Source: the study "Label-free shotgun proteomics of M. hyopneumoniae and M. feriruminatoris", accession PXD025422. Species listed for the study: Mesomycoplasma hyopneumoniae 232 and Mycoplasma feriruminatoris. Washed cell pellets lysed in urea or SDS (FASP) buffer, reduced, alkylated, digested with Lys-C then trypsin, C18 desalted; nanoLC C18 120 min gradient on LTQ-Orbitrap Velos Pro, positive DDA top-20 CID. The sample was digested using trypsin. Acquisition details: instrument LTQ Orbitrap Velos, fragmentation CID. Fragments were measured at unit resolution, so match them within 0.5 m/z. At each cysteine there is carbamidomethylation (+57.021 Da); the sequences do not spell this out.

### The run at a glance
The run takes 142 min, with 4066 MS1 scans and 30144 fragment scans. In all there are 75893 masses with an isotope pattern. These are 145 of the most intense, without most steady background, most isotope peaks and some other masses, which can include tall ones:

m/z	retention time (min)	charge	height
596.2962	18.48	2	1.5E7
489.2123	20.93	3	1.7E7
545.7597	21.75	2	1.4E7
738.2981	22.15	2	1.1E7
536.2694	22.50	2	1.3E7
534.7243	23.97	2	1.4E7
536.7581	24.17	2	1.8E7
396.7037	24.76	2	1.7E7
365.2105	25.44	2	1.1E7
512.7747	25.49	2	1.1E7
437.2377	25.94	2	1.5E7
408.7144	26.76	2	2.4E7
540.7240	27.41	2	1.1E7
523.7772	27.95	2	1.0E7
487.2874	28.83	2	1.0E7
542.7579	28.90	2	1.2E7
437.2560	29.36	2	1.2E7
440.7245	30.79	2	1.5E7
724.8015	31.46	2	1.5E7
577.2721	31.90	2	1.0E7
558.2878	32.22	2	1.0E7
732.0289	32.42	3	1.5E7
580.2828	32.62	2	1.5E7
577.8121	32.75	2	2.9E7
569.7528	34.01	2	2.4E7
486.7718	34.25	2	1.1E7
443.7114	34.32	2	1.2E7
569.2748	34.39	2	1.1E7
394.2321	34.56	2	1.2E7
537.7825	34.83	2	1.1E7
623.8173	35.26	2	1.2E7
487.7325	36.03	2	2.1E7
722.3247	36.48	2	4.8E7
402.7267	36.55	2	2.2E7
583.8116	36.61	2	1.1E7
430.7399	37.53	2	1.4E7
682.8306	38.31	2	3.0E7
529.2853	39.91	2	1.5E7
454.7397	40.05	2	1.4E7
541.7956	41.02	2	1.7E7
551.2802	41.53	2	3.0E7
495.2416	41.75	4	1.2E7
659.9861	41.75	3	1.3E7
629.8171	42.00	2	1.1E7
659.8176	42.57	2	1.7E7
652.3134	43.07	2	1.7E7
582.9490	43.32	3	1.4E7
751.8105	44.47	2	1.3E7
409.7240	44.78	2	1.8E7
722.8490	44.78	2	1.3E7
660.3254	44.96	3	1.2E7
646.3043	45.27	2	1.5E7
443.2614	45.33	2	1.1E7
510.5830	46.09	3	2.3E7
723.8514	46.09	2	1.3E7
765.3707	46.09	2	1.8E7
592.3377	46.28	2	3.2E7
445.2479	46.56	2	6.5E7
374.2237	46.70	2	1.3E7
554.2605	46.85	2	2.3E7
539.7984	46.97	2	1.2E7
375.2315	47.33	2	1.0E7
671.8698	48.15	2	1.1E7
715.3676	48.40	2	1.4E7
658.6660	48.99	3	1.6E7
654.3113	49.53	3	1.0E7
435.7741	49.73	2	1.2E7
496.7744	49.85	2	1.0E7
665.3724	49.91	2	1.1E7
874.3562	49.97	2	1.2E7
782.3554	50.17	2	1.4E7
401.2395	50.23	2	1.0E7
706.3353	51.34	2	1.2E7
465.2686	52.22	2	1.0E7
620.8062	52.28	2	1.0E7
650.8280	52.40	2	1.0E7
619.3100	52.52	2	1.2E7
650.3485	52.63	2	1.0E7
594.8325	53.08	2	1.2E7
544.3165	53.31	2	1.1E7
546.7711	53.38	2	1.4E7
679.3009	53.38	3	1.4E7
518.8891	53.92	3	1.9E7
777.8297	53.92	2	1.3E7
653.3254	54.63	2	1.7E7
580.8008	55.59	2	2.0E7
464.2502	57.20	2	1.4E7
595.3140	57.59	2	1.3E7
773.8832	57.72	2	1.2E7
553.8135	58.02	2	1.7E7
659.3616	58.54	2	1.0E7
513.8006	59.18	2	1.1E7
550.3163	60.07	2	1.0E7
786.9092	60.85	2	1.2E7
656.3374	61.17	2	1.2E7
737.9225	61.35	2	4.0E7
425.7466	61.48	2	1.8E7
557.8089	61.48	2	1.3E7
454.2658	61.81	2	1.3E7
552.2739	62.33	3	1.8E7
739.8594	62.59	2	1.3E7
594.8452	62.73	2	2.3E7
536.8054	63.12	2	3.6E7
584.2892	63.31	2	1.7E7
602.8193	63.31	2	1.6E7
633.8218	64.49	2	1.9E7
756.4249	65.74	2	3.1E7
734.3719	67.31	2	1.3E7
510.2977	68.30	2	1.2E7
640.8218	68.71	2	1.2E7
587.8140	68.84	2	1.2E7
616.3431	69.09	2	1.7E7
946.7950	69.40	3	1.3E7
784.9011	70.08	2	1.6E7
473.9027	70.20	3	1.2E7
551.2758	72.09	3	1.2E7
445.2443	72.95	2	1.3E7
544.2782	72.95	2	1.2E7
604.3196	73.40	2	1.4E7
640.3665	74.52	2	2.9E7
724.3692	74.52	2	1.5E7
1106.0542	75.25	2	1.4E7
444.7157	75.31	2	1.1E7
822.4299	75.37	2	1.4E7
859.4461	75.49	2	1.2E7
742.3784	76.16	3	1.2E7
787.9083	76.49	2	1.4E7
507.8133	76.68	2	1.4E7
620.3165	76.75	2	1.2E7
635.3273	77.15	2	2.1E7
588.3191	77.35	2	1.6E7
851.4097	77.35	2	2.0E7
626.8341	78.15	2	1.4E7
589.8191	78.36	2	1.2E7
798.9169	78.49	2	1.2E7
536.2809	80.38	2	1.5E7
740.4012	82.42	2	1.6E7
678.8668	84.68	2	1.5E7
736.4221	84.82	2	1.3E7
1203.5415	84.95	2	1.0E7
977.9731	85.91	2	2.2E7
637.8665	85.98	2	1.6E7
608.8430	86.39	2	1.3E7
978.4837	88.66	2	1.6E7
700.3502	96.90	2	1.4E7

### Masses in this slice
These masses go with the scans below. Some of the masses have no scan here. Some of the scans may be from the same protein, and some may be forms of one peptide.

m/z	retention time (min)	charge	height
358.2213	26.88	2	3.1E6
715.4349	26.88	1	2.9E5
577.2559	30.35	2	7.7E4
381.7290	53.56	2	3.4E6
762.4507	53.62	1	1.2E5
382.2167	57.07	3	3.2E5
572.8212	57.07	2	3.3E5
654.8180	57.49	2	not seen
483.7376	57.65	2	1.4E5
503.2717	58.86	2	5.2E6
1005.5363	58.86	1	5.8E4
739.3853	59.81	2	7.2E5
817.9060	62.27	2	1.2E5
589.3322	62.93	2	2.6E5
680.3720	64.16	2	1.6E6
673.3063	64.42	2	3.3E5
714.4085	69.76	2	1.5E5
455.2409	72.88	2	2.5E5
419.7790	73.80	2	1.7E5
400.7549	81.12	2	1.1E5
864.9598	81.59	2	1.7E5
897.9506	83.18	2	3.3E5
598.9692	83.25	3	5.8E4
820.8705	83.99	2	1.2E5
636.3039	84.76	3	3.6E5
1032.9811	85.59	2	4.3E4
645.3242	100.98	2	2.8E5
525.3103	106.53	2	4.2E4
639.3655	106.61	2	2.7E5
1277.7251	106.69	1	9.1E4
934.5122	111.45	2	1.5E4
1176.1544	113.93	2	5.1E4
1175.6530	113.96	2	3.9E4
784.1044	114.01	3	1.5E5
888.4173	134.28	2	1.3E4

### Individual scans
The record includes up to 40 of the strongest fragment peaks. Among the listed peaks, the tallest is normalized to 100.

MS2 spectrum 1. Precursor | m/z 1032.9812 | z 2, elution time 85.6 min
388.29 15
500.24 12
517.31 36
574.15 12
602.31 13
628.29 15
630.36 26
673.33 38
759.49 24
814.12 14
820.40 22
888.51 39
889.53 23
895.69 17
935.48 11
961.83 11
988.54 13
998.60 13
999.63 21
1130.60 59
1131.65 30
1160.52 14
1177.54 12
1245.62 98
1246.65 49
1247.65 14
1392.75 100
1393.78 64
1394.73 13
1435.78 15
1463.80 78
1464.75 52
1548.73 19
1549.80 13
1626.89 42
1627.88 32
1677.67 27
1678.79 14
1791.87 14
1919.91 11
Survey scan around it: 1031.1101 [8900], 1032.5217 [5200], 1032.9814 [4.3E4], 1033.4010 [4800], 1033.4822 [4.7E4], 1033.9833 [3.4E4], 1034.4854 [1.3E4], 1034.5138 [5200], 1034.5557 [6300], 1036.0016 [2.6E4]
Marked peaks: 388.29 is y3 +LQK, 517.31 is y4 +E, 630.36 is y5 +L, 759.49 is y6 +E, 888.51 is y7 +E, 1130.60 is y9 +NQ, 1245.62 is y10 +D, 1392.75 is y11 +F, 1463.80 is y12 +A, 1626.89 is y13 +Y, 814.12 is y13^2, 895.69 is y14^2 +Y, 602.31 is b5, 673.33 is b6 +A, 820.40 is b7 +F, 935.48 is b8 +D, 1177.54 is b10 +NQ, 1435.78 is b12 +EE, 1548.73 is b13 +L, 1677.67 is b14 +E, 998.60 is y8-H2O, 999.63 is y8-NH3, 1160.52 is b10-NH3, 889.53 is y7 iso1, 1131.65 is y9 iso1, 1246.65 is y10 iso1, 1393.78 is y11 iso1, 1464.75 is y12 iso1, 1549.80 is b13 iso1, 1627.88 is y13 iso1, 1678.79 is b14 iso1
Candidate: GFAYYAFDNQEELELQK
How sure: very high, 99%
Source protein: Glutamate--tRNA ligase (gltX, Q601G1, Mesomycoplasma hyopneumoniae)

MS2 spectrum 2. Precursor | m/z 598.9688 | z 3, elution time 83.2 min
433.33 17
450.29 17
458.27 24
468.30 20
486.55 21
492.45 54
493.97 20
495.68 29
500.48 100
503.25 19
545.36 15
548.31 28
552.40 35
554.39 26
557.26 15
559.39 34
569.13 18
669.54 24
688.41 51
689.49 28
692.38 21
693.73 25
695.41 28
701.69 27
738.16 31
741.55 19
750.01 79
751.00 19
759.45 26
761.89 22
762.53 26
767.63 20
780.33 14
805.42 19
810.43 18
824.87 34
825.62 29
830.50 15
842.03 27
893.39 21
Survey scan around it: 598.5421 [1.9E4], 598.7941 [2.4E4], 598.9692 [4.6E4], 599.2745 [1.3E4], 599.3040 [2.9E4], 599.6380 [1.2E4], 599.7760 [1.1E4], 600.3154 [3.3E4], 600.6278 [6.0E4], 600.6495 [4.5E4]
Marked peaks: 458.27 is y4, 559.39 is y5 +T, 688.41 is y6 +E, 759.45 is y7 +A, 830.50 is y8 +A, 495.68 is y9^2 +C, 552.40 is y10^2 +I, 692.38 is b7, 805.42 is b8 +I, 554.39 is b11^2 +CAA, 669.54 is b13^2 +ET, 824.87 is b16^2 +PTI, 689.49 is y6 iso1
Candidate: GADFTTVICAAETPTIK
How sure: very high, 99%
Source protein: Hexulose-6-phosphate synthase (sgaH, Q600L4, Mesomycoplasma hyopneumoniae)

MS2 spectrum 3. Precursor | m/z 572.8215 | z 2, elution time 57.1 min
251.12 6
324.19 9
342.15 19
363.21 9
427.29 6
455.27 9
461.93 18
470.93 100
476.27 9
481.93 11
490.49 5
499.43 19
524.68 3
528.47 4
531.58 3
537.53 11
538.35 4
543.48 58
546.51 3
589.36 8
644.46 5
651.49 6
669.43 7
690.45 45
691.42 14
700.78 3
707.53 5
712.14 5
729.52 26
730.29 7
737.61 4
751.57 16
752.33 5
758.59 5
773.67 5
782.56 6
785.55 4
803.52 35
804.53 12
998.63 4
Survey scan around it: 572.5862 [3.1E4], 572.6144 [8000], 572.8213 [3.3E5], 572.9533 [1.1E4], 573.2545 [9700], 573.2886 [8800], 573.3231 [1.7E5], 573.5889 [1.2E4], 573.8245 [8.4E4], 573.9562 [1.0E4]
Marked peaks: 363.21 is y3 +TDK, 476.27 is y4 +I, 589.36 is y5 +I, 690.45 is y6 +T, 803.52 is y7 +L, 470.93 is y8^2 +H, 499.43 is y9^2 +G, 342.15 is b3 +FGH, 455.27 is b4 +L, 669.43 is b6 +TI, 782.56 is b7 +I, 998.63 is b9 +TD, 785.55 is y7-H2O, 461.93 is y8-H2O^2, 324.19 is b3-H2O, 651.49 is b6-H2O, 427.29 is a4, 691.42 is y6 iso1, 804.53 is y7 iso1
Candidate: FGHLTIITDK
How sure: very high, 99%
Source protein: Glutamate--tRNA ligase (gltX, Q601G1, Mesomycoplasma hyopneumoniae)

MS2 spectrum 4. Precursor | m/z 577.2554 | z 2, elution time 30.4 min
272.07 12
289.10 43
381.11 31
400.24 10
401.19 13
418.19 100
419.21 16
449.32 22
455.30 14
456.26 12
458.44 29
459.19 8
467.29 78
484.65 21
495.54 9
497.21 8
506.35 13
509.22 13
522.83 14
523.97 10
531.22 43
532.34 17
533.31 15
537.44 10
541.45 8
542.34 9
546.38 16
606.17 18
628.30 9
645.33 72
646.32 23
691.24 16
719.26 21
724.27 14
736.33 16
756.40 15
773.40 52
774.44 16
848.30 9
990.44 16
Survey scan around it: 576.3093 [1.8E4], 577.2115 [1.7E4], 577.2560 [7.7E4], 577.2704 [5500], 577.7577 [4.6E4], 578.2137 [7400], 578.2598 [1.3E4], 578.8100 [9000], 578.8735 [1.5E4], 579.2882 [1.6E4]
Marked peaks: 289.10 is y2 +NR, 418.19 is y3 +E, 531.22 is y4 +I, 645.33 is y5 +N, 773.40 is y6 +Q, 467.29 is y7^2 +C, 990.44 is y8 +G, 381.11 is b3 +YGC, 509.22 is b4 +Q, 736.33 is b6 +NI, 401.19 is y3-NH3, 628.30 is y5-NH3, 756.40 is y6-NH3, 606.17 is b5-NH3, 719.26 is b6-NH3, 848.30 is b7-NH3, 419.21 is y3 iso1, 532.34 is y4 iso1, 646.32 is y5 iso1, 774.44 is y6 iso1
Candidate: YGCQNIENR
How sure: very high, 99%
Source protein: NADH-dependent flavin oxidoreductase (baiH, Q600Y1, Mesomycoplasma hyopneumoniae)

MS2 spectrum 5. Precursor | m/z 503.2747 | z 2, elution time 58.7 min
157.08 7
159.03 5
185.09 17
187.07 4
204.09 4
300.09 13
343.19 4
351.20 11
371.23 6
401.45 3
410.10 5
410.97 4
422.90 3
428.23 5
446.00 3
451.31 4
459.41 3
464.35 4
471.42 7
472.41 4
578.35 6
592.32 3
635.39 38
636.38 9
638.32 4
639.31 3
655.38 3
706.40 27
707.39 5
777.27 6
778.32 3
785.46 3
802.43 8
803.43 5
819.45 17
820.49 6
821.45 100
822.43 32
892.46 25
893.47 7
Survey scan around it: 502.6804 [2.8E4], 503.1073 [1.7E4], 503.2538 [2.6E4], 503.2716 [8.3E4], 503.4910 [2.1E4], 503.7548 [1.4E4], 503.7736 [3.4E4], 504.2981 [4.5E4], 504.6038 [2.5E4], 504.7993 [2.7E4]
Marked peaks: 204.09 is y2 +GK, 351.20 is y3 +F, 464.35 is y4 +I, 578.35 is y5 +N, 635.39 is y6 +G, 706.40 is y7 +A, 821.45 is y8 +D, 892.46 is y9 +A, 185.09 is b2 +IA, 300.09 is b3 +D, 371.23 is b4 +A, 428.23 is b5 +G, 655.38 is b7 +NI, 802.43 is b8 +F, 187.07 is y2-NH3, 638.32 is b7-NH3, 785.46 is b8-NH3, 157.08 is a2, 343.19 is a4, 636.38 is y6 iso1, 707.39 is y7 iso1, 822.43 is y8 iso1, 893.47 is y9 iso1
Candidate: IADAGNIFGK
How sure: high, 90%
Source protein: Hexulose-6-phosphate synthase (sgaH, Q600L4, Mesomycoplasma hyopneumoniae)

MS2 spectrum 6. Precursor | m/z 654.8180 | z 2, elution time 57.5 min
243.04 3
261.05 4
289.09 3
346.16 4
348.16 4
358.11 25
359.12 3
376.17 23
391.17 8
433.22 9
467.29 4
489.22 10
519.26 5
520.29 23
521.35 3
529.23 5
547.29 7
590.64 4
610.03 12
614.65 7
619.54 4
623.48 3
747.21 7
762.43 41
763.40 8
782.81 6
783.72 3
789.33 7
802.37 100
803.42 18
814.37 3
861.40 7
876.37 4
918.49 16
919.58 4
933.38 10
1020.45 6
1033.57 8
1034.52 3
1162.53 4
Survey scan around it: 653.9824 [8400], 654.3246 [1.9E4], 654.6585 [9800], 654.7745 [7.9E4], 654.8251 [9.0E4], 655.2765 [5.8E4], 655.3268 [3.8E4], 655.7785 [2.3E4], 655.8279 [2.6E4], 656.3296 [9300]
Marked peaks: 346.16 is y3 +AQK, 433.22 is y4 +S, 520.29 is y5 +S, 762.43 is y7 +EI, 861.40 is y8 +V, 918.49 is y9 +G, 1033.57 is y10 +D, 619.54 is y12^2 +GF, 391.17 is b4, 547.29 is b6 +GV, 789.33 is b8 +EI, 876.37 is b9 +S, 1034.52 is b11 +SA, 529.23 is b6-H2O, 519.26 is a6, 521.35 is y5 iso1, 763.40 is y7 iso1, 919.58 is y9 iso1
Candidate: AGFDGVEISSAQK
How sure: high, 90%
Source protein: NADH-dependent flavin oxidoreductase (baiH, Q600Y1, Mesomycoplasma hyopneumoniae)

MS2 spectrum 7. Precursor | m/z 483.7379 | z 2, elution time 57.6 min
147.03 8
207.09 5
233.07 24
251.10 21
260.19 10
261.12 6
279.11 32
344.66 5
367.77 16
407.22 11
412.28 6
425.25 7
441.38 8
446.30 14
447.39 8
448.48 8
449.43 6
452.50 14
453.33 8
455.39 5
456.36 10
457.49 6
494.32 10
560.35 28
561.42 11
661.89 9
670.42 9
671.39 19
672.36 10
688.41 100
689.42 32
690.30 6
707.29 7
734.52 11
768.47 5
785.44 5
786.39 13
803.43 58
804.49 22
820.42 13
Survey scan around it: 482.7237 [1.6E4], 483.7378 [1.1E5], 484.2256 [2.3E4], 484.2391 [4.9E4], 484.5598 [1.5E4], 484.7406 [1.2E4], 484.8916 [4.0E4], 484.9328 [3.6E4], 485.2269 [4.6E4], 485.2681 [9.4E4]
Marked peaks: 147.03 is y1 +K, 260.19 is y2 +L, 446.30 is y3 +W, 560.35 is y4 +N, 688.41 is y5 +Q, 344.66 is y5^2, 803.43 is y6 +D, 279.11 is b2 +YD, 407.22 is b3 +Q, 707.29 is b5 +NW, 820.42 is b6 +L, 670.42 is y5-H2O, 671.39 is y5-NH3, 785.44 is y6-H2O, 786.39 is y6-NH3, 251.10 is a2, 561.42 is y4 iso1, 672.36 is y5-NH3 iso1, 689.42 is y5 iso1, 804.49 is y6 iso1
Candidate: YDQNWLK
How sure: very high, 99%
Source protein: Glutamate--tRNA ligase (gltX, Q601G1, Mesomycoplasma hyopneumoniae)

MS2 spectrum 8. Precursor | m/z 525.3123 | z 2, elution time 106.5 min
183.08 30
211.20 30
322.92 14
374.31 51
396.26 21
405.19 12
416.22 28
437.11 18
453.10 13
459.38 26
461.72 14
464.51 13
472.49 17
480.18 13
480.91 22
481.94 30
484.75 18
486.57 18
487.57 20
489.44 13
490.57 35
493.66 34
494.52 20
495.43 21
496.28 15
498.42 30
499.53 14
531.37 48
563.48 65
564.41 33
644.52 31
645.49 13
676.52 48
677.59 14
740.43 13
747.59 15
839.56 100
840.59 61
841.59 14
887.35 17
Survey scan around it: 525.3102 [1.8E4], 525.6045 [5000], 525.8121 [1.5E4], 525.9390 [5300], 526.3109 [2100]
Marked peaks: 416.22 is y4, 563.48 is y5 +F, 676.52 is y6 +I, 839.56 is y7 +Y, 211.20 is b2 +PI, 374.31 is b3 +Y, 747.59 is b6 +IFI, 459.38 is a4, 677.59 is y6 iso1, 840.59 is y7 iso1
Candidate: PIYIFIAGR
How sure: very high, 99%
Source protein: Hexulose-6-phosphate synthase (sgaH, Q600L4, Mesomycoplasma hyopneumoniae)

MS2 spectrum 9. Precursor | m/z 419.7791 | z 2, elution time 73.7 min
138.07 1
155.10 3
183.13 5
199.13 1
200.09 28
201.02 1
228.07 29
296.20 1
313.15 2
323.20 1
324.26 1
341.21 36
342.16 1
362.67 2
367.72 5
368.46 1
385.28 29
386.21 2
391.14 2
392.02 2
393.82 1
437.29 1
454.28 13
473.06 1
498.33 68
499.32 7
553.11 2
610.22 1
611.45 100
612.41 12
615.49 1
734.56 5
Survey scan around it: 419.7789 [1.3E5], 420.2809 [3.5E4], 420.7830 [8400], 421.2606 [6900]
Marked peaks: 385.28 is y3 +PIR, 498.33 is y4 +L, 611.45 is y5 +L, 228.07 is b2 +NL, 341.21 is b3 +L, 454.28 is b4 +L, 200.09 is a2, 313.15 is a3, 386.21 is y3 iso1, 499.32 is y4 iso1, 612.41 is y5 iso1
Candidate: NLLLPIR
How sure: very high, 99%
Source protein: Glutamate--tRNA ligase (gltX, Q601G1, Mesomycoplasma hyopneumoniae)

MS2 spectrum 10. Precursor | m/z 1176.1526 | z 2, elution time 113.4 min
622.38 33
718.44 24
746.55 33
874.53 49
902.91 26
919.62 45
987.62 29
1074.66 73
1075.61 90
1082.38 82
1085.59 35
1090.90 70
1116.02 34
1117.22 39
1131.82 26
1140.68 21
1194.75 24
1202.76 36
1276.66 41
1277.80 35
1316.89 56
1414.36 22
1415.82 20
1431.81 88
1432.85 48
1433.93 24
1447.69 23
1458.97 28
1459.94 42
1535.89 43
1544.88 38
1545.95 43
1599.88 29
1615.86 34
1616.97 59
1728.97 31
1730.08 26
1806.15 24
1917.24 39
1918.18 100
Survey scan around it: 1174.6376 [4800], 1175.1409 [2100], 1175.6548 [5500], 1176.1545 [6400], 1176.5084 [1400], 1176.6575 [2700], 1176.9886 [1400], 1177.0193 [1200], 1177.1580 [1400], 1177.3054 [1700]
Marked peaks: 746.55 is y7, 874.53 is y8 +Q, 987.62 is y9 +I, 1074.66 is y10 +S, 1202.76 is y11 +Q, 1316.89 is y12 +N, 1431.81 is y13 +D, 1544.88 is y14 +L, 1615.86 is y15 +A, 1728.97 is y16 +I, 1090.90 is y20^2, 622.38 is b6, 919.62 is b9 +IAL, 1276.66 is b12 +DNQ, 1917.24 is b18, 718.44 is b7-NH3, 1131.82 is b11-NH3, 1458.97 is b14-H2O, 1277.80 is b12 iso1, 1432.85 is y13 iso1, 1545.95 is y14 iso1, 1730.08 is y16 iso1
Candidate: AVPLLQIALDNQSIQQAIESAK with an M+1 precursor
How sure: high, 90%
Source protein: Hexulose-6-phosphate synthase (sgaH, Q600L4, Mesomycoplasma hyopneumoniae)

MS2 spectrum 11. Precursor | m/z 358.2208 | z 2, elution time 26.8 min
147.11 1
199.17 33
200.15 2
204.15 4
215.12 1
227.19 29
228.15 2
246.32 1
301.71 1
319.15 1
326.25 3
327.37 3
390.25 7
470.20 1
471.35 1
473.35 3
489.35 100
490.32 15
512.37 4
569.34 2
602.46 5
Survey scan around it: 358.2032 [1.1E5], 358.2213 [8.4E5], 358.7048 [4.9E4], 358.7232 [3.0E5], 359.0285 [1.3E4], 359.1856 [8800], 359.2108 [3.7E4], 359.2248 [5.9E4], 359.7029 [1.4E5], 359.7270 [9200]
Marked peaks: 147.11 is y1 +K, 204.15 is y2 +G, 319.15 is y3 +D, 390.25 is y4 +A, 489.35 is y5 +V, 602.46 is y6 +I, 227.19 is b2 +II, 326.25 is b3 +V, 512.37 is b5 +AD, 569.34 is b6 +G, 199.17 is a2, 490.32 is y5 iso1
Candidate: IIVADGK
How sure: very high, 99%
Source protein: Hexulose-6-phosphate synthase (sgaH, Q600L4, Mesomycoplasma hyopneumoniae)

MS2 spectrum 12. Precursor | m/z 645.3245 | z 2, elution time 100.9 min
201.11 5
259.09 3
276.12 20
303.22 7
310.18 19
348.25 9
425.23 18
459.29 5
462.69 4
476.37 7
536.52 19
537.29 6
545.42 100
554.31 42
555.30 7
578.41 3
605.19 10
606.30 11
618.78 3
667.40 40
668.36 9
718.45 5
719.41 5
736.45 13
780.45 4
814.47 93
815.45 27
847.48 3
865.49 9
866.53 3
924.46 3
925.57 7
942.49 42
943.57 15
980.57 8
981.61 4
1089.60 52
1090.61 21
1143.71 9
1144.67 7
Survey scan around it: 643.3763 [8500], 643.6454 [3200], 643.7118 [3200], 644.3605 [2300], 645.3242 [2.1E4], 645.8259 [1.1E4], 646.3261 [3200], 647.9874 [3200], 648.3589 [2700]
Marked peaks: 310.18 is y2 +YK, 425.23 is y3 +D, 554.31 is y4 +E, 667.40 is y5 +I, 814.47 is y6 +F, 942.49 is y7 +Q, 1089.60 is y8 +F, 545.42 is y8^2, 201.11 is b2 +SL, 348.25 is b3 +F, 476.37 is b4 +Q, 736.45 is b6 +FI, 865.49 is b7 +E, 980.57 is b8 +D, 1143.71 is b9 +Y, 924.46 is y7-H2O, 925.57 is y7-NH3, 536.52 is y8-H2O^2, 459.29 is b4-NH3, 606.30 is b5-NH3, 718.45 is b6-H2O, 847.48 is b7-H2O, 555.30 is y4 iso1, 668.36 is y5 iso1, 815.45 is y6 iso1, 866.53 is b7 iso1, 943.57 is y7 iso1, 981.61 is b8 iso1, 1090.61 is y8 iso1, 1144.67 is b9 iso1
Candidate: SLFQFIEDYK
How sure: very high, 99%
Source protein: Glutamate--tRNA ligase (gltX, Q601G1, Mesomycoplasma hyopneumoniae)

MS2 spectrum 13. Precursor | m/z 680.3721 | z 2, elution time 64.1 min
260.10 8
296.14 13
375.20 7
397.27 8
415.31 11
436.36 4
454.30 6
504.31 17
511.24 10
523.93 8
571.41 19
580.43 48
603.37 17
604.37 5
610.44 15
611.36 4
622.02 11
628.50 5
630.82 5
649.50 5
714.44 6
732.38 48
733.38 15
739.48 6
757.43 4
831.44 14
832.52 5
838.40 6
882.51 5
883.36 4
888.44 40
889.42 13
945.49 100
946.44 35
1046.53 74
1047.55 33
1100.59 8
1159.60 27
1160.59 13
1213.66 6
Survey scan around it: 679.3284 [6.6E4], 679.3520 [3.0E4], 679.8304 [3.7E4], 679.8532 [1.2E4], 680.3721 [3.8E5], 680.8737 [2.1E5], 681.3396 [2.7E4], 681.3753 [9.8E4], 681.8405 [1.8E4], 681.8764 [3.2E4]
Marked peaks: 260.10 is y2 +IK, 375.20 is y3 +D, 504.31 is y4 +E, 603.37 is y5 +V, 732.38 is y6 +E, 831.44 is y7 +V, 888.44 is y8 +G, 945.49 is y9 +G, 1046.53 is y10 +T, 523.93 is y10^2, 1159.60 is y11 +I, 580.43 is y11^2, 630.82 is y12^2 +T, 415.31 is b4, 628.50 is b7 +GGV, 757.43 is b8 +E, 1100.59 is b11 +VED, 1213.66 is b12 +I, 714.44 is y6-H2O, 571.41 is y11-H2O^2, 622.02 is y12-H2O^2, 296.14 is b3-H2O, 397.27 is b4-H2O, 454.30 is b5-H2O, 511.24 is b6-H2O, 610.44 is b7-H2O, 739.48 is b8-H2O, 838.40 is b9-H2O, 604.37 is y5 iso1, 733.38 is y6 iso1, 832.52 is y7 iso1, 889.42 is y8 iso1, 946.44 is y9 iso1, 1047.55 is y10 iso1, 1160.59 is y11 iso1
Candidate: VTITGGVEVEDIK
How sure: very high, 99%
Source protein: Hexulose-6-phosphate synthase (sgaH, Q600L4, Mesomycoplasma hyopneumoniae)

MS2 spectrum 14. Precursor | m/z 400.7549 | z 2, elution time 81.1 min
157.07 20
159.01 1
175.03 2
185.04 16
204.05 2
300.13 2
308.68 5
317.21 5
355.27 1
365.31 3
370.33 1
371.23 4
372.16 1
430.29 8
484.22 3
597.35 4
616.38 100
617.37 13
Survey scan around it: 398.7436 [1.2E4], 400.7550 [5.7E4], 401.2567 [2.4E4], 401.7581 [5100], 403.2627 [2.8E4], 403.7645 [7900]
Marked peaks: 204.05 is y2 +GK, 317.21 is y3 +L, 430.29 is y4 +L, 616.38 is y5 +W, 308.68 is y5^2, 365.31 is y6^2 +I, 185.04 is b2 +AI, 371.23 is b3 +W, 484.22 is b4 +L, 597.35 is b5 +L, 300.13 is y3-NH3, 157.07 is a2, 372.16 is b3 iso1, 617.37 is y5 iso1
Candidate: AIWLLGK
How sure: very high, 99%
Source protein: Glutamate--tRNA ligase (gltX, Q601G1, Mesomycoplasma hyopneumoniae)

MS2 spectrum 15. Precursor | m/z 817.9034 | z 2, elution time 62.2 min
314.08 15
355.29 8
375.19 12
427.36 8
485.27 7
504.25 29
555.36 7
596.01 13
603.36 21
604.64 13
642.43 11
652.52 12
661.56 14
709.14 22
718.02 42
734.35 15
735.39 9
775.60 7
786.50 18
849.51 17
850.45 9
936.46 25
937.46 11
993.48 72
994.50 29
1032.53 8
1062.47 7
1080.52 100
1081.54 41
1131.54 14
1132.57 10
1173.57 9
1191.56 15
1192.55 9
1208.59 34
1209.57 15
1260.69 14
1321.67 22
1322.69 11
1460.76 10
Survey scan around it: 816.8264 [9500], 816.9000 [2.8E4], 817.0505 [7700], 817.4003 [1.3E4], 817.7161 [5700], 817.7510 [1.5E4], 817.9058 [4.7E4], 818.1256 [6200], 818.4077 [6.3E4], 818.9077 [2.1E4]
Marked peaks: 375.19 is y3 +AER, 504.25 is y4 +E, 603.36 is y5 +V, 734.35 is y6 +M, 849.51 is y7 +D, 936.46 is y8 +S, 993.48 is y9 +G, 1080.52 is y10 +S, 1208.59 is y11 +Q, 1321.67 is y12 +L, 661.56 is y12^2, 718.02 is y13^2 +I, 427.36 is b4, 555.36 is b5 +Q, 642.43 is b6 +S, 786.50 is b8 +GS, 1032.53 is b10 +DM, 1131.54 is b11 +V, 1260.69 is b12 +E, 1460.76 is b14 +AE, 1062.47 is y10-H2O, 1191.56 is y11-NH3, 596.01 is y11-H2O^2, 652.52 is y12-H2O^2, 735.39 is y6 iso1, 850.45 is y7 iso1, 937.46 is y8 iso1, 994.50 is y9 iso1, 1081.54 is y10 iso1, 1132.57 is b11 iso1, 1192.55 is y11-NH3 iso1, 1209.57 is y11 iso1, 1322.69 is y12 iso1
Candidate: TVILQSGSDMVEAER
How sure: very high, 99%

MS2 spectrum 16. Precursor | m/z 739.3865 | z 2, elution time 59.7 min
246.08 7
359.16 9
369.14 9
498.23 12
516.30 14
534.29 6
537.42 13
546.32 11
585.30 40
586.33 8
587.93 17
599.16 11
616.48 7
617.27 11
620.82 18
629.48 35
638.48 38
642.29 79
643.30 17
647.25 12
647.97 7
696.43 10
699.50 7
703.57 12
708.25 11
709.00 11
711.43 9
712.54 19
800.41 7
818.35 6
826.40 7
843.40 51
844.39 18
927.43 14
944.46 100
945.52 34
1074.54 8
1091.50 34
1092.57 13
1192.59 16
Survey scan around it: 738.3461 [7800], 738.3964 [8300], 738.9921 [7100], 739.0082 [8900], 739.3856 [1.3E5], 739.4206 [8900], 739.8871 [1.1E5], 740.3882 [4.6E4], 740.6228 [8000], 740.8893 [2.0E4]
Marked peaks: 246.08 is y2 +AR, 359.16 is y3 +L, 585.30 is y5 +PE, 642.29 is y6 +G, 843.40 is y8 +NS, 944.46 is y9 +T, 1091.50 is y10 +F, 546.32 is y10^2, 1192.59 is y11 +T, 647.25 is y12^2 +T, 534.29 is b5, 711.43 is y7-H2O, 826.40 is y8-NH3, 927.43 is y9-NH3, 1074.54 is y10-NH3, 537.42 is y10-H2O^2, 587.93 is y11-H2O^2, 638.48 is y12-H2O^2, 369.14 is b4-H2O, 516.30 is b5-H2O, 617.27 is b6-H2O, 818.35 is b8-H2O, 586.33 is y5 iso1, 643.30 is y6 iso1, 844.39 is y8 iso1, 945.52 is y9 iso1, 1092.57 is y10 iso1
Candidate: LATTFTNSGPELAR
How sure: very high, 99%
Source protein: Glutamate--tRNA ligase (gltX, Q601G1, Mesomycoplasma hyopneumoniae)

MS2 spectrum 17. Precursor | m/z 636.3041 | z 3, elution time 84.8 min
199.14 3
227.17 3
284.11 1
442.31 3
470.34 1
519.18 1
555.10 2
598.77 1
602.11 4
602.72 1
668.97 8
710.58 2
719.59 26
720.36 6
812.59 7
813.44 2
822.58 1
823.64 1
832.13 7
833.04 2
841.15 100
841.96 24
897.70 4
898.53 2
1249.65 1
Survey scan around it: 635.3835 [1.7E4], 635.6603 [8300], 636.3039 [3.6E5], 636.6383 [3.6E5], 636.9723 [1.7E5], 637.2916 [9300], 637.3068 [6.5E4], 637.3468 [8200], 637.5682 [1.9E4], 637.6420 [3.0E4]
Marked peaks: 1249.65 is y10, 668.97 is y11^2 +S, 719.59 is y12^2 +T, 841.15 is y14^2 +GW, 897.70 is y15^2 +L, 227.17 is b2 +LL, 470.34 is b4 +GW, 832.13 is y14-H2O^2, 199.14 is a2, 442.31 is a4
Candidate: LLGWTSPDSQEFFDHK
How sure: very high, 99%
Source protein: Glutamate--tRNA ligase (gltX, Q601G1, Mesomycoplasma hyopneumoniae)

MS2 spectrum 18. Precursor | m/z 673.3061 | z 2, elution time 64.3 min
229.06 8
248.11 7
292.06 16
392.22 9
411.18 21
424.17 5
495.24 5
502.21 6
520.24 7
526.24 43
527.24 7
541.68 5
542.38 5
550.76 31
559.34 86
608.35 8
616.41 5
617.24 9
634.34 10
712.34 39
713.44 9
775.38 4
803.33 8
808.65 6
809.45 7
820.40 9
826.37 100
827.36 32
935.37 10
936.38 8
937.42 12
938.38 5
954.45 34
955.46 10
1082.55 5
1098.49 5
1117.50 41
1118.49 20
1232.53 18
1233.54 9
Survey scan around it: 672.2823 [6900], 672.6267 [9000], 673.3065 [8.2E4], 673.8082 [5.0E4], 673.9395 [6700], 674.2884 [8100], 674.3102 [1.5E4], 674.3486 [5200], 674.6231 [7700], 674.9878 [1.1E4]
Marked peaks: 248.11 is y2 +TK, 411.18 is y3 +Y, 526.24 is y4 +D, 712.34 is y5 +W, 826.37 is y6 +N, 954.45 is y7 +Q, 1117.50 is y8 +Y, 559.34 is y8^2, 1232.53 is y9 +D, 229.06 is b2 +ID, 392.22 is b3 +Y, 520.24 is b4 +Q, 634.34 is b5 +N, 820.40 is b6 +W, 935.37 is b7 +D, 1098.49 is b8 +Y, 809.45 is y6-NH3, 937.42 is y7-NH3, 502.21 is b4-H2O, 616.41 is b5-H2O, 617.24 is b5-NH3, 803.33 is b6-NH3, 527.24 is y4 iso1, 713.44 is y5 iso1, 827.36 is y6 iso1, 938.38 is y7-NH3 iso1, 955.46 is y7 iso1, 1118.49 is y8 iso1, 1233.54 is y9 iso1
Candidate: IDYQNWDYTK
How sure: very high, 99%
Source protein: Glutamate--tRNA ligase (gltX, Q601G1, Mesomycoplasma hyopneumoniae)

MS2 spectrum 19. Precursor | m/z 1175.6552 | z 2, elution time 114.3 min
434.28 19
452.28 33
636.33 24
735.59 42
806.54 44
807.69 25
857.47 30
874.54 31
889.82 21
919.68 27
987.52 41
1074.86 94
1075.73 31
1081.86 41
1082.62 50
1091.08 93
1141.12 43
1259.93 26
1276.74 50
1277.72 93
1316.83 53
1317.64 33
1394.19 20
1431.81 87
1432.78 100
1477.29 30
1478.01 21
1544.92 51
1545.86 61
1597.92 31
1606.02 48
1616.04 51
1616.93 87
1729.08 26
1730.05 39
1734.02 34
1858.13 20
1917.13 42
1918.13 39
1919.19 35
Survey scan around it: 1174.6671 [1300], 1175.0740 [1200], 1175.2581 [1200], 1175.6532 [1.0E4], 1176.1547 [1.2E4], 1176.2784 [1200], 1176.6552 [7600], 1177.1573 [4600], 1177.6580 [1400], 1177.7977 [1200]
Marked peaks: 434.28 is y4, 874.54 is y8, 987.52 is y9 +I, 1074.86 is y10 +S, 1316.83 is y12 +NQ, 1431.81 is y13 +D, 1544.92 is y14 +L, 1616.04 is y15 +A, 1729.08 is y16 +I, 1091.08 is y20^2, 735.59 is b7, 806.54 is b8 +A, 919.68 is b9 +L, 1276.74 is b12 +DNQ, 1917.13 is b18, 1259.93 is b12-NH3, 807.69 is b8 iso1, 1075.73 is y10 iso1, 1317.64 is y12 iso1, 1545.86 is y14 iso1, 1918.13 is b18 iso1
Candidate: AVPLLQIALDNQSIQQAIESAK
How sure: high, 90%
Source protein: Hexulose-6-phosphate synthase (sgaH, Q600L4, Mesomycoplasma hyopneumoniae)

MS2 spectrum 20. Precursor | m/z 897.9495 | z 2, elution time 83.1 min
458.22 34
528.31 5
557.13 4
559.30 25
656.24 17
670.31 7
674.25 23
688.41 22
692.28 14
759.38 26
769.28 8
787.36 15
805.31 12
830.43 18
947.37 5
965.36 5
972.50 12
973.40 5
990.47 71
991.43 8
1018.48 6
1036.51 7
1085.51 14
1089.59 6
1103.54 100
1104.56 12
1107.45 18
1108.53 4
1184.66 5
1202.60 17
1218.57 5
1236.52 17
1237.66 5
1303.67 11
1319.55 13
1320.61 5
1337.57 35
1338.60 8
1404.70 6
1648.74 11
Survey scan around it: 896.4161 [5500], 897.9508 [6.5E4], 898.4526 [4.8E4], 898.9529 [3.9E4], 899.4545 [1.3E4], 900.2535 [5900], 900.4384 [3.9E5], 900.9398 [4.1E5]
Same neutral mass as scan 2, at another charge and at about the same time. Recurring here: that scan's b7, b8, y4, y5, y6, y7 and y8.
Marked peaks: 458.22 is y4, 559.30 is y5 +T, 688.41 is y6 +E, 759.38 is y7 +A, 830.43 is y8 +A, 990.47 is y9 +C, 1103.54 is y10 +I, 1202.60 is y11 +V, 1303.67 is y12 +T, 1404.70 is y13 +T, 692.28 is b7, 805.31 is b8 +I, 965.36 is b9 +C, 1036.51 is b10 +A, 1107.45 is b11 +A, 1236.52 is b12 +E, 1337.57 is b13 +T, 1648.74 is b16 +PTI, 670.31 is y6-H2O, 972.50 is y9-H2O, 1085.51 is y10-H2O, 1184.66 is y11-H2O, 674.25 is b7-H2O, 787.36 is b8-H2O, 947.37 is b9-H2O, 1018.48 is b10-H2O, 1089.59 is b11-H2O, 1218.57 is b12-H2O, 1319.55 is b13-H2O, 991.43 is y9 iso1, 1104.56 is y10 iso1, 1108.53 is b11 iso1, 1237.66 is b12 iso1, 1320.61 is b13-H2O iso1, 1338.60 is b13 iso1
Candidate: GADFTTVICAAETPTIK
How sure: very high, 99%
Source protein: Hexulose-6-phosphate synthase (sgaH, Q600L4, Mesomycoplasma hyopneumoniae)

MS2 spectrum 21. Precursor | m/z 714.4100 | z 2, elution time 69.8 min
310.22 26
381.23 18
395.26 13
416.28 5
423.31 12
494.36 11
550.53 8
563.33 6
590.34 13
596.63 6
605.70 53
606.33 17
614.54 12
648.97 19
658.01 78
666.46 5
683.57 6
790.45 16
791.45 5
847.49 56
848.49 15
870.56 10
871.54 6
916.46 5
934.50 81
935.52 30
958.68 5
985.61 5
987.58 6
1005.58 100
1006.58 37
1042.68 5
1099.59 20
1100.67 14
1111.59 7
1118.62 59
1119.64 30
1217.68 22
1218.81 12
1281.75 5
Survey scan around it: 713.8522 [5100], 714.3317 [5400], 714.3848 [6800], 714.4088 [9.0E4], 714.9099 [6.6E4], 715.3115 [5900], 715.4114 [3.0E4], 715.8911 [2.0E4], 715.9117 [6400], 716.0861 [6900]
Marked peaks: 590.34 is y5, 790.45 is y7 +SI, 847.49 is y8 +G, 934.50 is y9 +S, 1005.58 is y10 +A, 1118.62 is y11 +I, 1217.68 is y12 +V, 658.01 is y13^2 +P, 310.22 is b3 +IPV, 423.31 is b4 +I, 494.36 is b5 +A, 1281.75 is b13, 916.46 is y9-H2O, 987.58 is y10-H2O, 648.97 is y13-H2O^2, 563.33 is b6-H2O, 395.26 is a4, 791.45 is y7 iso1, 848.49 is y8 iso1, 935.52 is y9 iso1, 1006.58 is y10 iso1, 1119.64 is y11 iso1, 1218.81 is y12 iso1
Candidate: IPVIASGSINSLEK
How sure: very high, 99%
Source protein: NADH-dependent flavin oxidoreductase (baiH, Q600Y1, Mesomycoplasma hyopneumoniae)

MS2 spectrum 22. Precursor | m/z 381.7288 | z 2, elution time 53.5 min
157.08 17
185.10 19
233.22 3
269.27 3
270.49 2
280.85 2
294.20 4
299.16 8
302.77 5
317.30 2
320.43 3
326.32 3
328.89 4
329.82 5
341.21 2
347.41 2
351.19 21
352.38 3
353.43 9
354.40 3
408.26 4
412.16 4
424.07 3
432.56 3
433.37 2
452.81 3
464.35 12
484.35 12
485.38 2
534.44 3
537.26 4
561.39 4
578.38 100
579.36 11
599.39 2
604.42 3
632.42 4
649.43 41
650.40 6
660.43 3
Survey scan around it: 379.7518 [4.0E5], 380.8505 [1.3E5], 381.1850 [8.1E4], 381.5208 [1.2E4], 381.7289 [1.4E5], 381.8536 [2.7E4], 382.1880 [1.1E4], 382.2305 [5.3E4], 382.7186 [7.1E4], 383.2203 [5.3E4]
Marked peaks: 294.20 is y2 +FK, 351.19 is y3 +G, 464.35 is y4 +L, 578.38 is y5 +N, 649.43 is y6 +A, 185.10 is b2 +LA, 299.16 is b3 +N, 412.16 is b4 +L, 561.39 is y5-NH3, 632.42 is y6-NH3, 599.39 is b6-NH3, 157.08 is a2, 352.38 is y3 iso1, 579.36 is y5 iso1, 650.40 is y6 iso1
Candidate: LANLGFK
How sure: very high, 99%
Source protein: Hexulose-6-phosphate synthase (sgaH, Q600L4, Mesomycoplasma hyopneumoniae)

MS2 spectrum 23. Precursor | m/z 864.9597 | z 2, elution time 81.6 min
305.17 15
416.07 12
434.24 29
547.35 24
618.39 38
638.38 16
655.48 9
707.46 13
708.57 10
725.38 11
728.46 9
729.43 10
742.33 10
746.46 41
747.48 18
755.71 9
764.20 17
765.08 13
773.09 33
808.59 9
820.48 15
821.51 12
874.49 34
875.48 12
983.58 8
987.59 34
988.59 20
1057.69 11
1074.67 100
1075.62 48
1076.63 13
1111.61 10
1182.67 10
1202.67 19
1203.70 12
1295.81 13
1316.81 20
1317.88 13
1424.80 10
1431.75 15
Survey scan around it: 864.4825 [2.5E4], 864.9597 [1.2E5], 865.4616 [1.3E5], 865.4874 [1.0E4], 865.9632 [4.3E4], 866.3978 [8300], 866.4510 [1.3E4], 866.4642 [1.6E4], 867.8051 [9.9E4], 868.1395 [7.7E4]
Against scan 19, the neutral mass is about 621.39 Da lighter. Shared peaks include that scan's y4, y8, y9, y10, y12 and y13. Moved by the same mass: that scan's b12 to 655.48 (b6 here), b18 to 1295.81 (b12 here).
Marked peaks: 305.17 is y3 +SAK, 434.24 is y4 +E, 547.35 is y5 +I, 618.39 is y6 +A, 746.46 is y7 +Q, 874.49 is y8 +Q, 987.59 is y9 +I, 1074.67 is y10 +S, 1202.67 is y11 +Q, 1316.81 is y12 +N, 1431.75 is y13 +D, 773.09 is y14^2 +L, 808.59 is y15^2 +A, 655.48 is b6, 742.33 is b7 +S, 983.58 is b9 +IQ, 1111.61 is b10 +Q, 1182.67 is b11 +A, 1295.81 is b12 +I, 1424.80 is b13 +E, 728.46 is y7-H2O, 729.43 is y7-NH3, 707.46 is y13-H2O^2, 638.38 is b6-NH3, 725.38 is b7-NH3, 747.48 is y7 iso1, 875.48 is y8 iso1, 988.59 is y9 iso1, 1075.62 is y10 iso1, 1203.70 is y11 iso1, 1317.88 is y12 iso1
Candidate: IALDNQSIQQAIESAK
How sure: very high, 99%
Source protein: Hexulose-6-phosphate synthase (sgaH, Q600L4, Mesomycoplasma hyopneumoniae)

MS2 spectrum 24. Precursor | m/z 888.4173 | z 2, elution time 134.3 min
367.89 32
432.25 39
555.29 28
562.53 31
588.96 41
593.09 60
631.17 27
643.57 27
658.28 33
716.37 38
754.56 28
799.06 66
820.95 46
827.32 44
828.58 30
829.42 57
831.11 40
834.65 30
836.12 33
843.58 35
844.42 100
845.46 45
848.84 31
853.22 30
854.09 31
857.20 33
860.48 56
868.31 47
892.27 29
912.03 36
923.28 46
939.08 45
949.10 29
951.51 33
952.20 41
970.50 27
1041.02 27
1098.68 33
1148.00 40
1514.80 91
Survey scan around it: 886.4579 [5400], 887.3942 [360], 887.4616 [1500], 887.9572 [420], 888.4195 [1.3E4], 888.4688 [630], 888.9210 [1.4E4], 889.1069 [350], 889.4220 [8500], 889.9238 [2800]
Marked peaks: no ion series assigned
Candidate: no reliable match

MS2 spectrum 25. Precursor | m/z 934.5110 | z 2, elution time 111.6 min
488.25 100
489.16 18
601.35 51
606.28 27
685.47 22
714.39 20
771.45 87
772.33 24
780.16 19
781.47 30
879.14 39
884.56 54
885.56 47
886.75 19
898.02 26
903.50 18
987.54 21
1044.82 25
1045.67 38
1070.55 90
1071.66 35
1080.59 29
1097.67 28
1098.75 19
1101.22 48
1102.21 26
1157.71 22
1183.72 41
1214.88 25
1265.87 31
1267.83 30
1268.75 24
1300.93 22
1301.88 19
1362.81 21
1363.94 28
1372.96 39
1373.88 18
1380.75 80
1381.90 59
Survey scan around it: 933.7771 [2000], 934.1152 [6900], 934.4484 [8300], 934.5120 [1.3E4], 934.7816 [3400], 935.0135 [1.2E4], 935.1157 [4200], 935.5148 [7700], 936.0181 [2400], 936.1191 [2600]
Marked peaks: 488.25 is y4, 601.35 is y5 +I, 714.39 is y6 +I, 771.45 is y7 +G, 884.56 is y8 +L, 1070.55 is y9 +W, 1183.72 is y10 +L, 685.47 is b6, 1097.67 is b9 +LWL, 1267.83 is b11 +GI, 1380.75 is b12 +I, 781.47 is b7-NH3, 1080.59 is b9-NH3, 1362.81 is b12-H2O, 489.16 is y4 iso1, 772.33 is y7 iso1, 1071.66 is y9 iso1, 1098.75 is b9 iso1, 1268.75 is b11 iso1, 1381.90 is b12 iso1
Candidate: SQIENLLWLGIIPDEK
How sure: high, 90%
Source protein: Glutamate--tRNA ligase (gltX, Q601G1, Mesomycoplasma hyopneumoniae)

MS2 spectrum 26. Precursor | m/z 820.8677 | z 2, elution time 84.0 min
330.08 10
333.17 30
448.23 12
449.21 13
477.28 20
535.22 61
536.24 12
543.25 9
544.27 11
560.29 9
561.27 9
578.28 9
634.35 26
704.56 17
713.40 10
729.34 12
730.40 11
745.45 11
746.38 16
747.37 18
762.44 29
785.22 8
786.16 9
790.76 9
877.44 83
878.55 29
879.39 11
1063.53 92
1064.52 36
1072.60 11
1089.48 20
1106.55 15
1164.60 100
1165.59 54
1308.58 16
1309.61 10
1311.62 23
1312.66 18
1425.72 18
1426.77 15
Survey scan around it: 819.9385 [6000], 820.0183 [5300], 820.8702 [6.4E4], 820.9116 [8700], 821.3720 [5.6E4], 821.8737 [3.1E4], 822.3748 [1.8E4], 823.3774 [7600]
Marked peaks: 333.17 is y2 +WK, 448.23 is y3 +D, 535.22 is y4 +S, 634.35 is y5 +V, 762.44 is y6 +Q, 877.44 is y7 +D, 1063.53 is y8 +W, 1164.60 is y9 +T, 1311.62 is y10 +F, 1425.72 is y11 +N, 713.40 is y11^2, 330.08 is b3 +TNN, 477.28 is b4 +F, 578.28 is b5 +T, 1106.55 is b9, 1308.58 is b11 +SD, 745.45 is y6-NH3, 560.29 is b5-H2O, 561.27 is b5-NH3, 746.38 is b6-H2O, 747.37 is b6-NH3, 1089.48 is b9-NH3, 449.21 is a4, 536.24 is y4 iso1, 878.55 is y7 iso1, 1064.52 is y8 iso1, 1165.59 is y9 iso1, 1309.61 is b11 iso1, 1312.66 is y10 iso1, 1426.77 is y11 iso1
Candidate: TNNFTWDQVSDWK
How sure: very high, 99%
Source protein: Hexulose-6-phosphate synthase (sgaH, Q600L4, Mesomycoplasma hyopneumoniae)

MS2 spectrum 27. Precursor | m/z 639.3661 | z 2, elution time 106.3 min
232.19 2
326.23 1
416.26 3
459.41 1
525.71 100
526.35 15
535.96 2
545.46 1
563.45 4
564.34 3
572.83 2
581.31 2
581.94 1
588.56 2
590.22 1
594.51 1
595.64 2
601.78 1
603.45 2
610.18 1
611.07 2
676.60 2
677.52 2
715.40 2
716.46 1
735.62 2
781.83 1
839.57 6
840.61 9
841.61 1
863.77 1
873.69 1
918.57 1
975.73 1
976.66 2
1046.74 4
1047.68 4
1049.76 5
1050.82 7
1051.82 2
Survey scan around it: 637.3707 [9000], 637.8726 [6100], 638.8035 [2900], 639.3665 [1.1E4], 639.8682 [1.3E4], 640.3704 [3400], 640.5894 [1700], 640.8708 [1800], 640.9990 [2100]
Compared with scan 8, this peptide measures about 228.11 Da heavier. The peaks in common include scan 8's y4, y5, y6 and y7.
Marked peaks: 232.19 is y2 +GR, 416.26 is y4 +IA, 563.45 is y5 +F, 676.60 is y6 +I, 839.57 is y7 +Y, 1049.76 is y9 +PI, 525.71 is y9^2, 715.40 is b6, 1046.74 is b9 +FIA
Candidate: DIPIYIFIAGR
How sure: very high, 99%
Source protein: Hexulose-6-phosphate synthase (sgaH, Q600L4, Mesomycoplasma hyopneumoniae)

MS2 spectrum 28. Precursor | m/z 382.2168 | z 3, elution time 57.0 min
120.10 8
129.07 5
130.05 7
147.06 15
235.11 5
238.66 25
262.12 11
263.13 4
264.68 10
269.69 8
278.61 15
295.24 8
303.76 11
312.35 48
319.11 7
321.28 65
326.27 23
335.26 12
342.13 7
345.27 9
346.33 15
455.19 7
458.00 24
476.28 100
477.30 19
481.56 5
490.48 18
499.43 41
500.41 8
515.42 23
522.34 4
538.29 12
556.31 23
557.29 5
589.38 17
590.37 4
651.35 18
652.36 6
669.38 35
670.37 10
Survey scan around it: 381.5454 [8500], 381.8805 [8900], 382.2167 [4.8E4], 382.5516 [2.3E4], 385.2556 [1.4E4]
The same neutral mass as scan 3, in a different charge state and at about the same time. Shared peaks include that scan's b3, b4, b6, y4, y5 and y9^2.
Marked peaks: 147.06 is y1 +K, 262.12 is y2 +D, 476.28 is y4 +IT, 238.66 is y4^2, 589.38 is y5 +I, 295.24 is y5^2, 499.43 is y9^2, 342.13 is b3 +FGH, 455.19 is b4 +L, 556.31 is b5 +T, 278.61 is b5^2, 669.38 is b6 +I, 335.26 is b6^2, 129.07 is y1-H2O, 130.05 is y1-NH3, 538.29 is b5-H2O, 269.69 is b5-H2O^2, 651.35 is b6-H2O, 326.27 is b6-H2O^2, 477.30 is y4 iso1, 557.29 is b5 iso1, 590.37 is y5 iso1, 652.36 is b6-H2O iso1, 670.37 is b6 iso1
Candidate: FGHLTIITDK
How sure: very high, 99%
Source protein: Glutamate--tRNA ligase (gltX, Q601G1, Mesomycoplasma hyopneumoniae)

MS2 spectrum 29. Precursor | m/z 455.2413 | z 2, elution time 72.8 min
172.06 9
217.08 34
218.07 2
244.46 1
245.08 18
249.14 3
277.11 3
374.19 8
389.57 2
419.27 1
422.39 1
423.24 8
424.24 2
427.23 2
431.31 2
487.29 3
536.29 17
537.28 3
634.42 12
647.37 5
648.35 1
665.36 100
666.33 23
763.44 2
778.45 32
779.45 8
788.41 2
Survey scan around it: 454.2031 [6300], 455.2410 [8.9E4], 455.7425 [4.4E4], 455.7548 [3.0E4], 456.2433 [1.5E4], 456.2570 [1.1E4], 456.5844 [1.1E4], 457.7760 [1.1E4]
Marked peaks: 423.24 is y3 +FEK, 536.29 is y4 +I, 665.36 is y5 +E, 778.45 is y6 +L, 245.08 is b2 +ML, 374.19 is b3 +E, 487.29 is b4 +I, 634.42 is b5 +F, 763.44 is b6 +E, 647.37 is y5-H2O, 217.08 is a2, 424.24 is y3 iso1, 537.28 is y4 iso1, 666.33 is y5 iso1, 779.45 is y6 iso1
Candidate: MLEIFEK
How sure: very high, 99%
Source protein: Glutamate--tRNA ligase (gltX, Q601G1, Mesomycoplasma hyopneumoniae)

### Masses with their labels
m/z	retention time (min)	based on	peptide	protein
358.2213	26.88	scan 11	IIVADGK	sgaH
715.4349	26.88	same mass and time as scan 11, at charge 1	IIVADGK	sgaH
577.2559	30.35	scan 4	YGCQNIENR	baiH
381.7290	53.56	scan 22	LANLGFK	sgaH
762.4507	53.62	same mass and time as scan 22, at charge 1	LANLGFK	sgaH
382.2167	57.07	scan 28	FGHLTIITDK	gltX
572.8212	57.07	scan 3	FGHLTIITDK	gltX
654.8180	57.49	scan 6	AGFDGVEISSAQK	baiH
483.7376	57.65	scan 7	YDQNWLK	gltX
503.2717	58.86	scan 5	IADAGNIFGK	sgaH
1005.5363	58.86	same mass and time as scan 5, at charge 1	IADAGNIFGK	sgaH
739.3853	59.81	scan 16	LATTFTNSGPELAR	gltX
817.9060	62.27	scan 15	TVILQSGSDMVEAER	-
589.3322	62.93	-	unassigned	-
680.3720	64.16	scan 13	VTITGGVEVEDIK	sgaH
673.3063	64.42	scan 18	IDYQNWDYTK	gltX
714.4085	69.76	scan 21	IPVIASGSINSLEK	baiH
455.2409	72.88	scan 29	MLEIFEK	gltX
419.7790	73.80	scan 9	NLLLPIR	gltX
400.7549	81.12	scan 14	AIWLLGK	gltX
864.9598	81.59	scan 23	IALDNQSIQQAIESAK	sgaH
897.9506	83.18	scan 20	GADFTTVICAAETPTIK	sgaH
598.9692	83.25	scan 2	GADFTTVICAAETPTIK	sgaH
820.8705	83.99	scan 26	TNNFTWDQVSDWK	sgaH
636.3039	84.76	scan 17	LLGWTSPDSQEFFDHK	gltX
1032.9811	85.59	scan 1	GFAYYAFDNQEELELQK	gltX
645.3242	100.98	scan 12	SLFQFIEDYK	gltX
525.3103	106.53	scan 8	PIYIFIAGR	sgaH
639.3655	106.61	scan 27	DIPIYIFIAGR	sgaH
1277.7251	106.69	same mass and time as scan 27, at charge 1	DIPIYIFIAGR	sgaH
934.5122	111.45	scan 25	SQIENLLWLGIIPDEK	gltX
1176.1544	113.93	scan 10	AVPLLQIALDNQSIQQAIESAK with an M+1 precursor	sgaH
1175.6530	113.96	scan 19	AVPLLQIALDNQSIQQAIESAK	sgaH
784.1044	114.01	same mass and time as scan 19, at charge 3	AVPLLQIALDNQSIQQAIESAK	sgaH
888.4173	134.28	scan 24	unassigned	-

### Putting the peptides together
- Scans 1, 3, 7, 9, 12, 14, 16, 17, 18, 25, 28 and 29: 11 peptides of Glutamate--tRNA ligase (gltX, Q601G1, Mesomycoplasma hyopneumoniae). These scans cover residues 56-71, 101-117, 130-136, 237-246, 257-266, 281-296, 383-389, 402-411 and 429-456 of its 467 residues.
- Scans 2, 5, 8, 10, 11, 13, 19, 20, 22, 23, 26 and 27: 10 peptides of Hexulose-6-phosphate synthase (sgaH, Q600L4, Mesomycoplasma hyopneumoniae). These scans cover residues 2-23, 58-74, 80-96, 120-132, 165-184 and 188-198 of its 222 residues.
- Scans 4, 6 and 21: 3 peptides of NADH-dependent flavin oxidoreductase (baiH, Q600Y1, Mesomycoplasma hyopneumoniae). These scans cover residues 158-170, 188-196 and 296-309 of its 390 residues.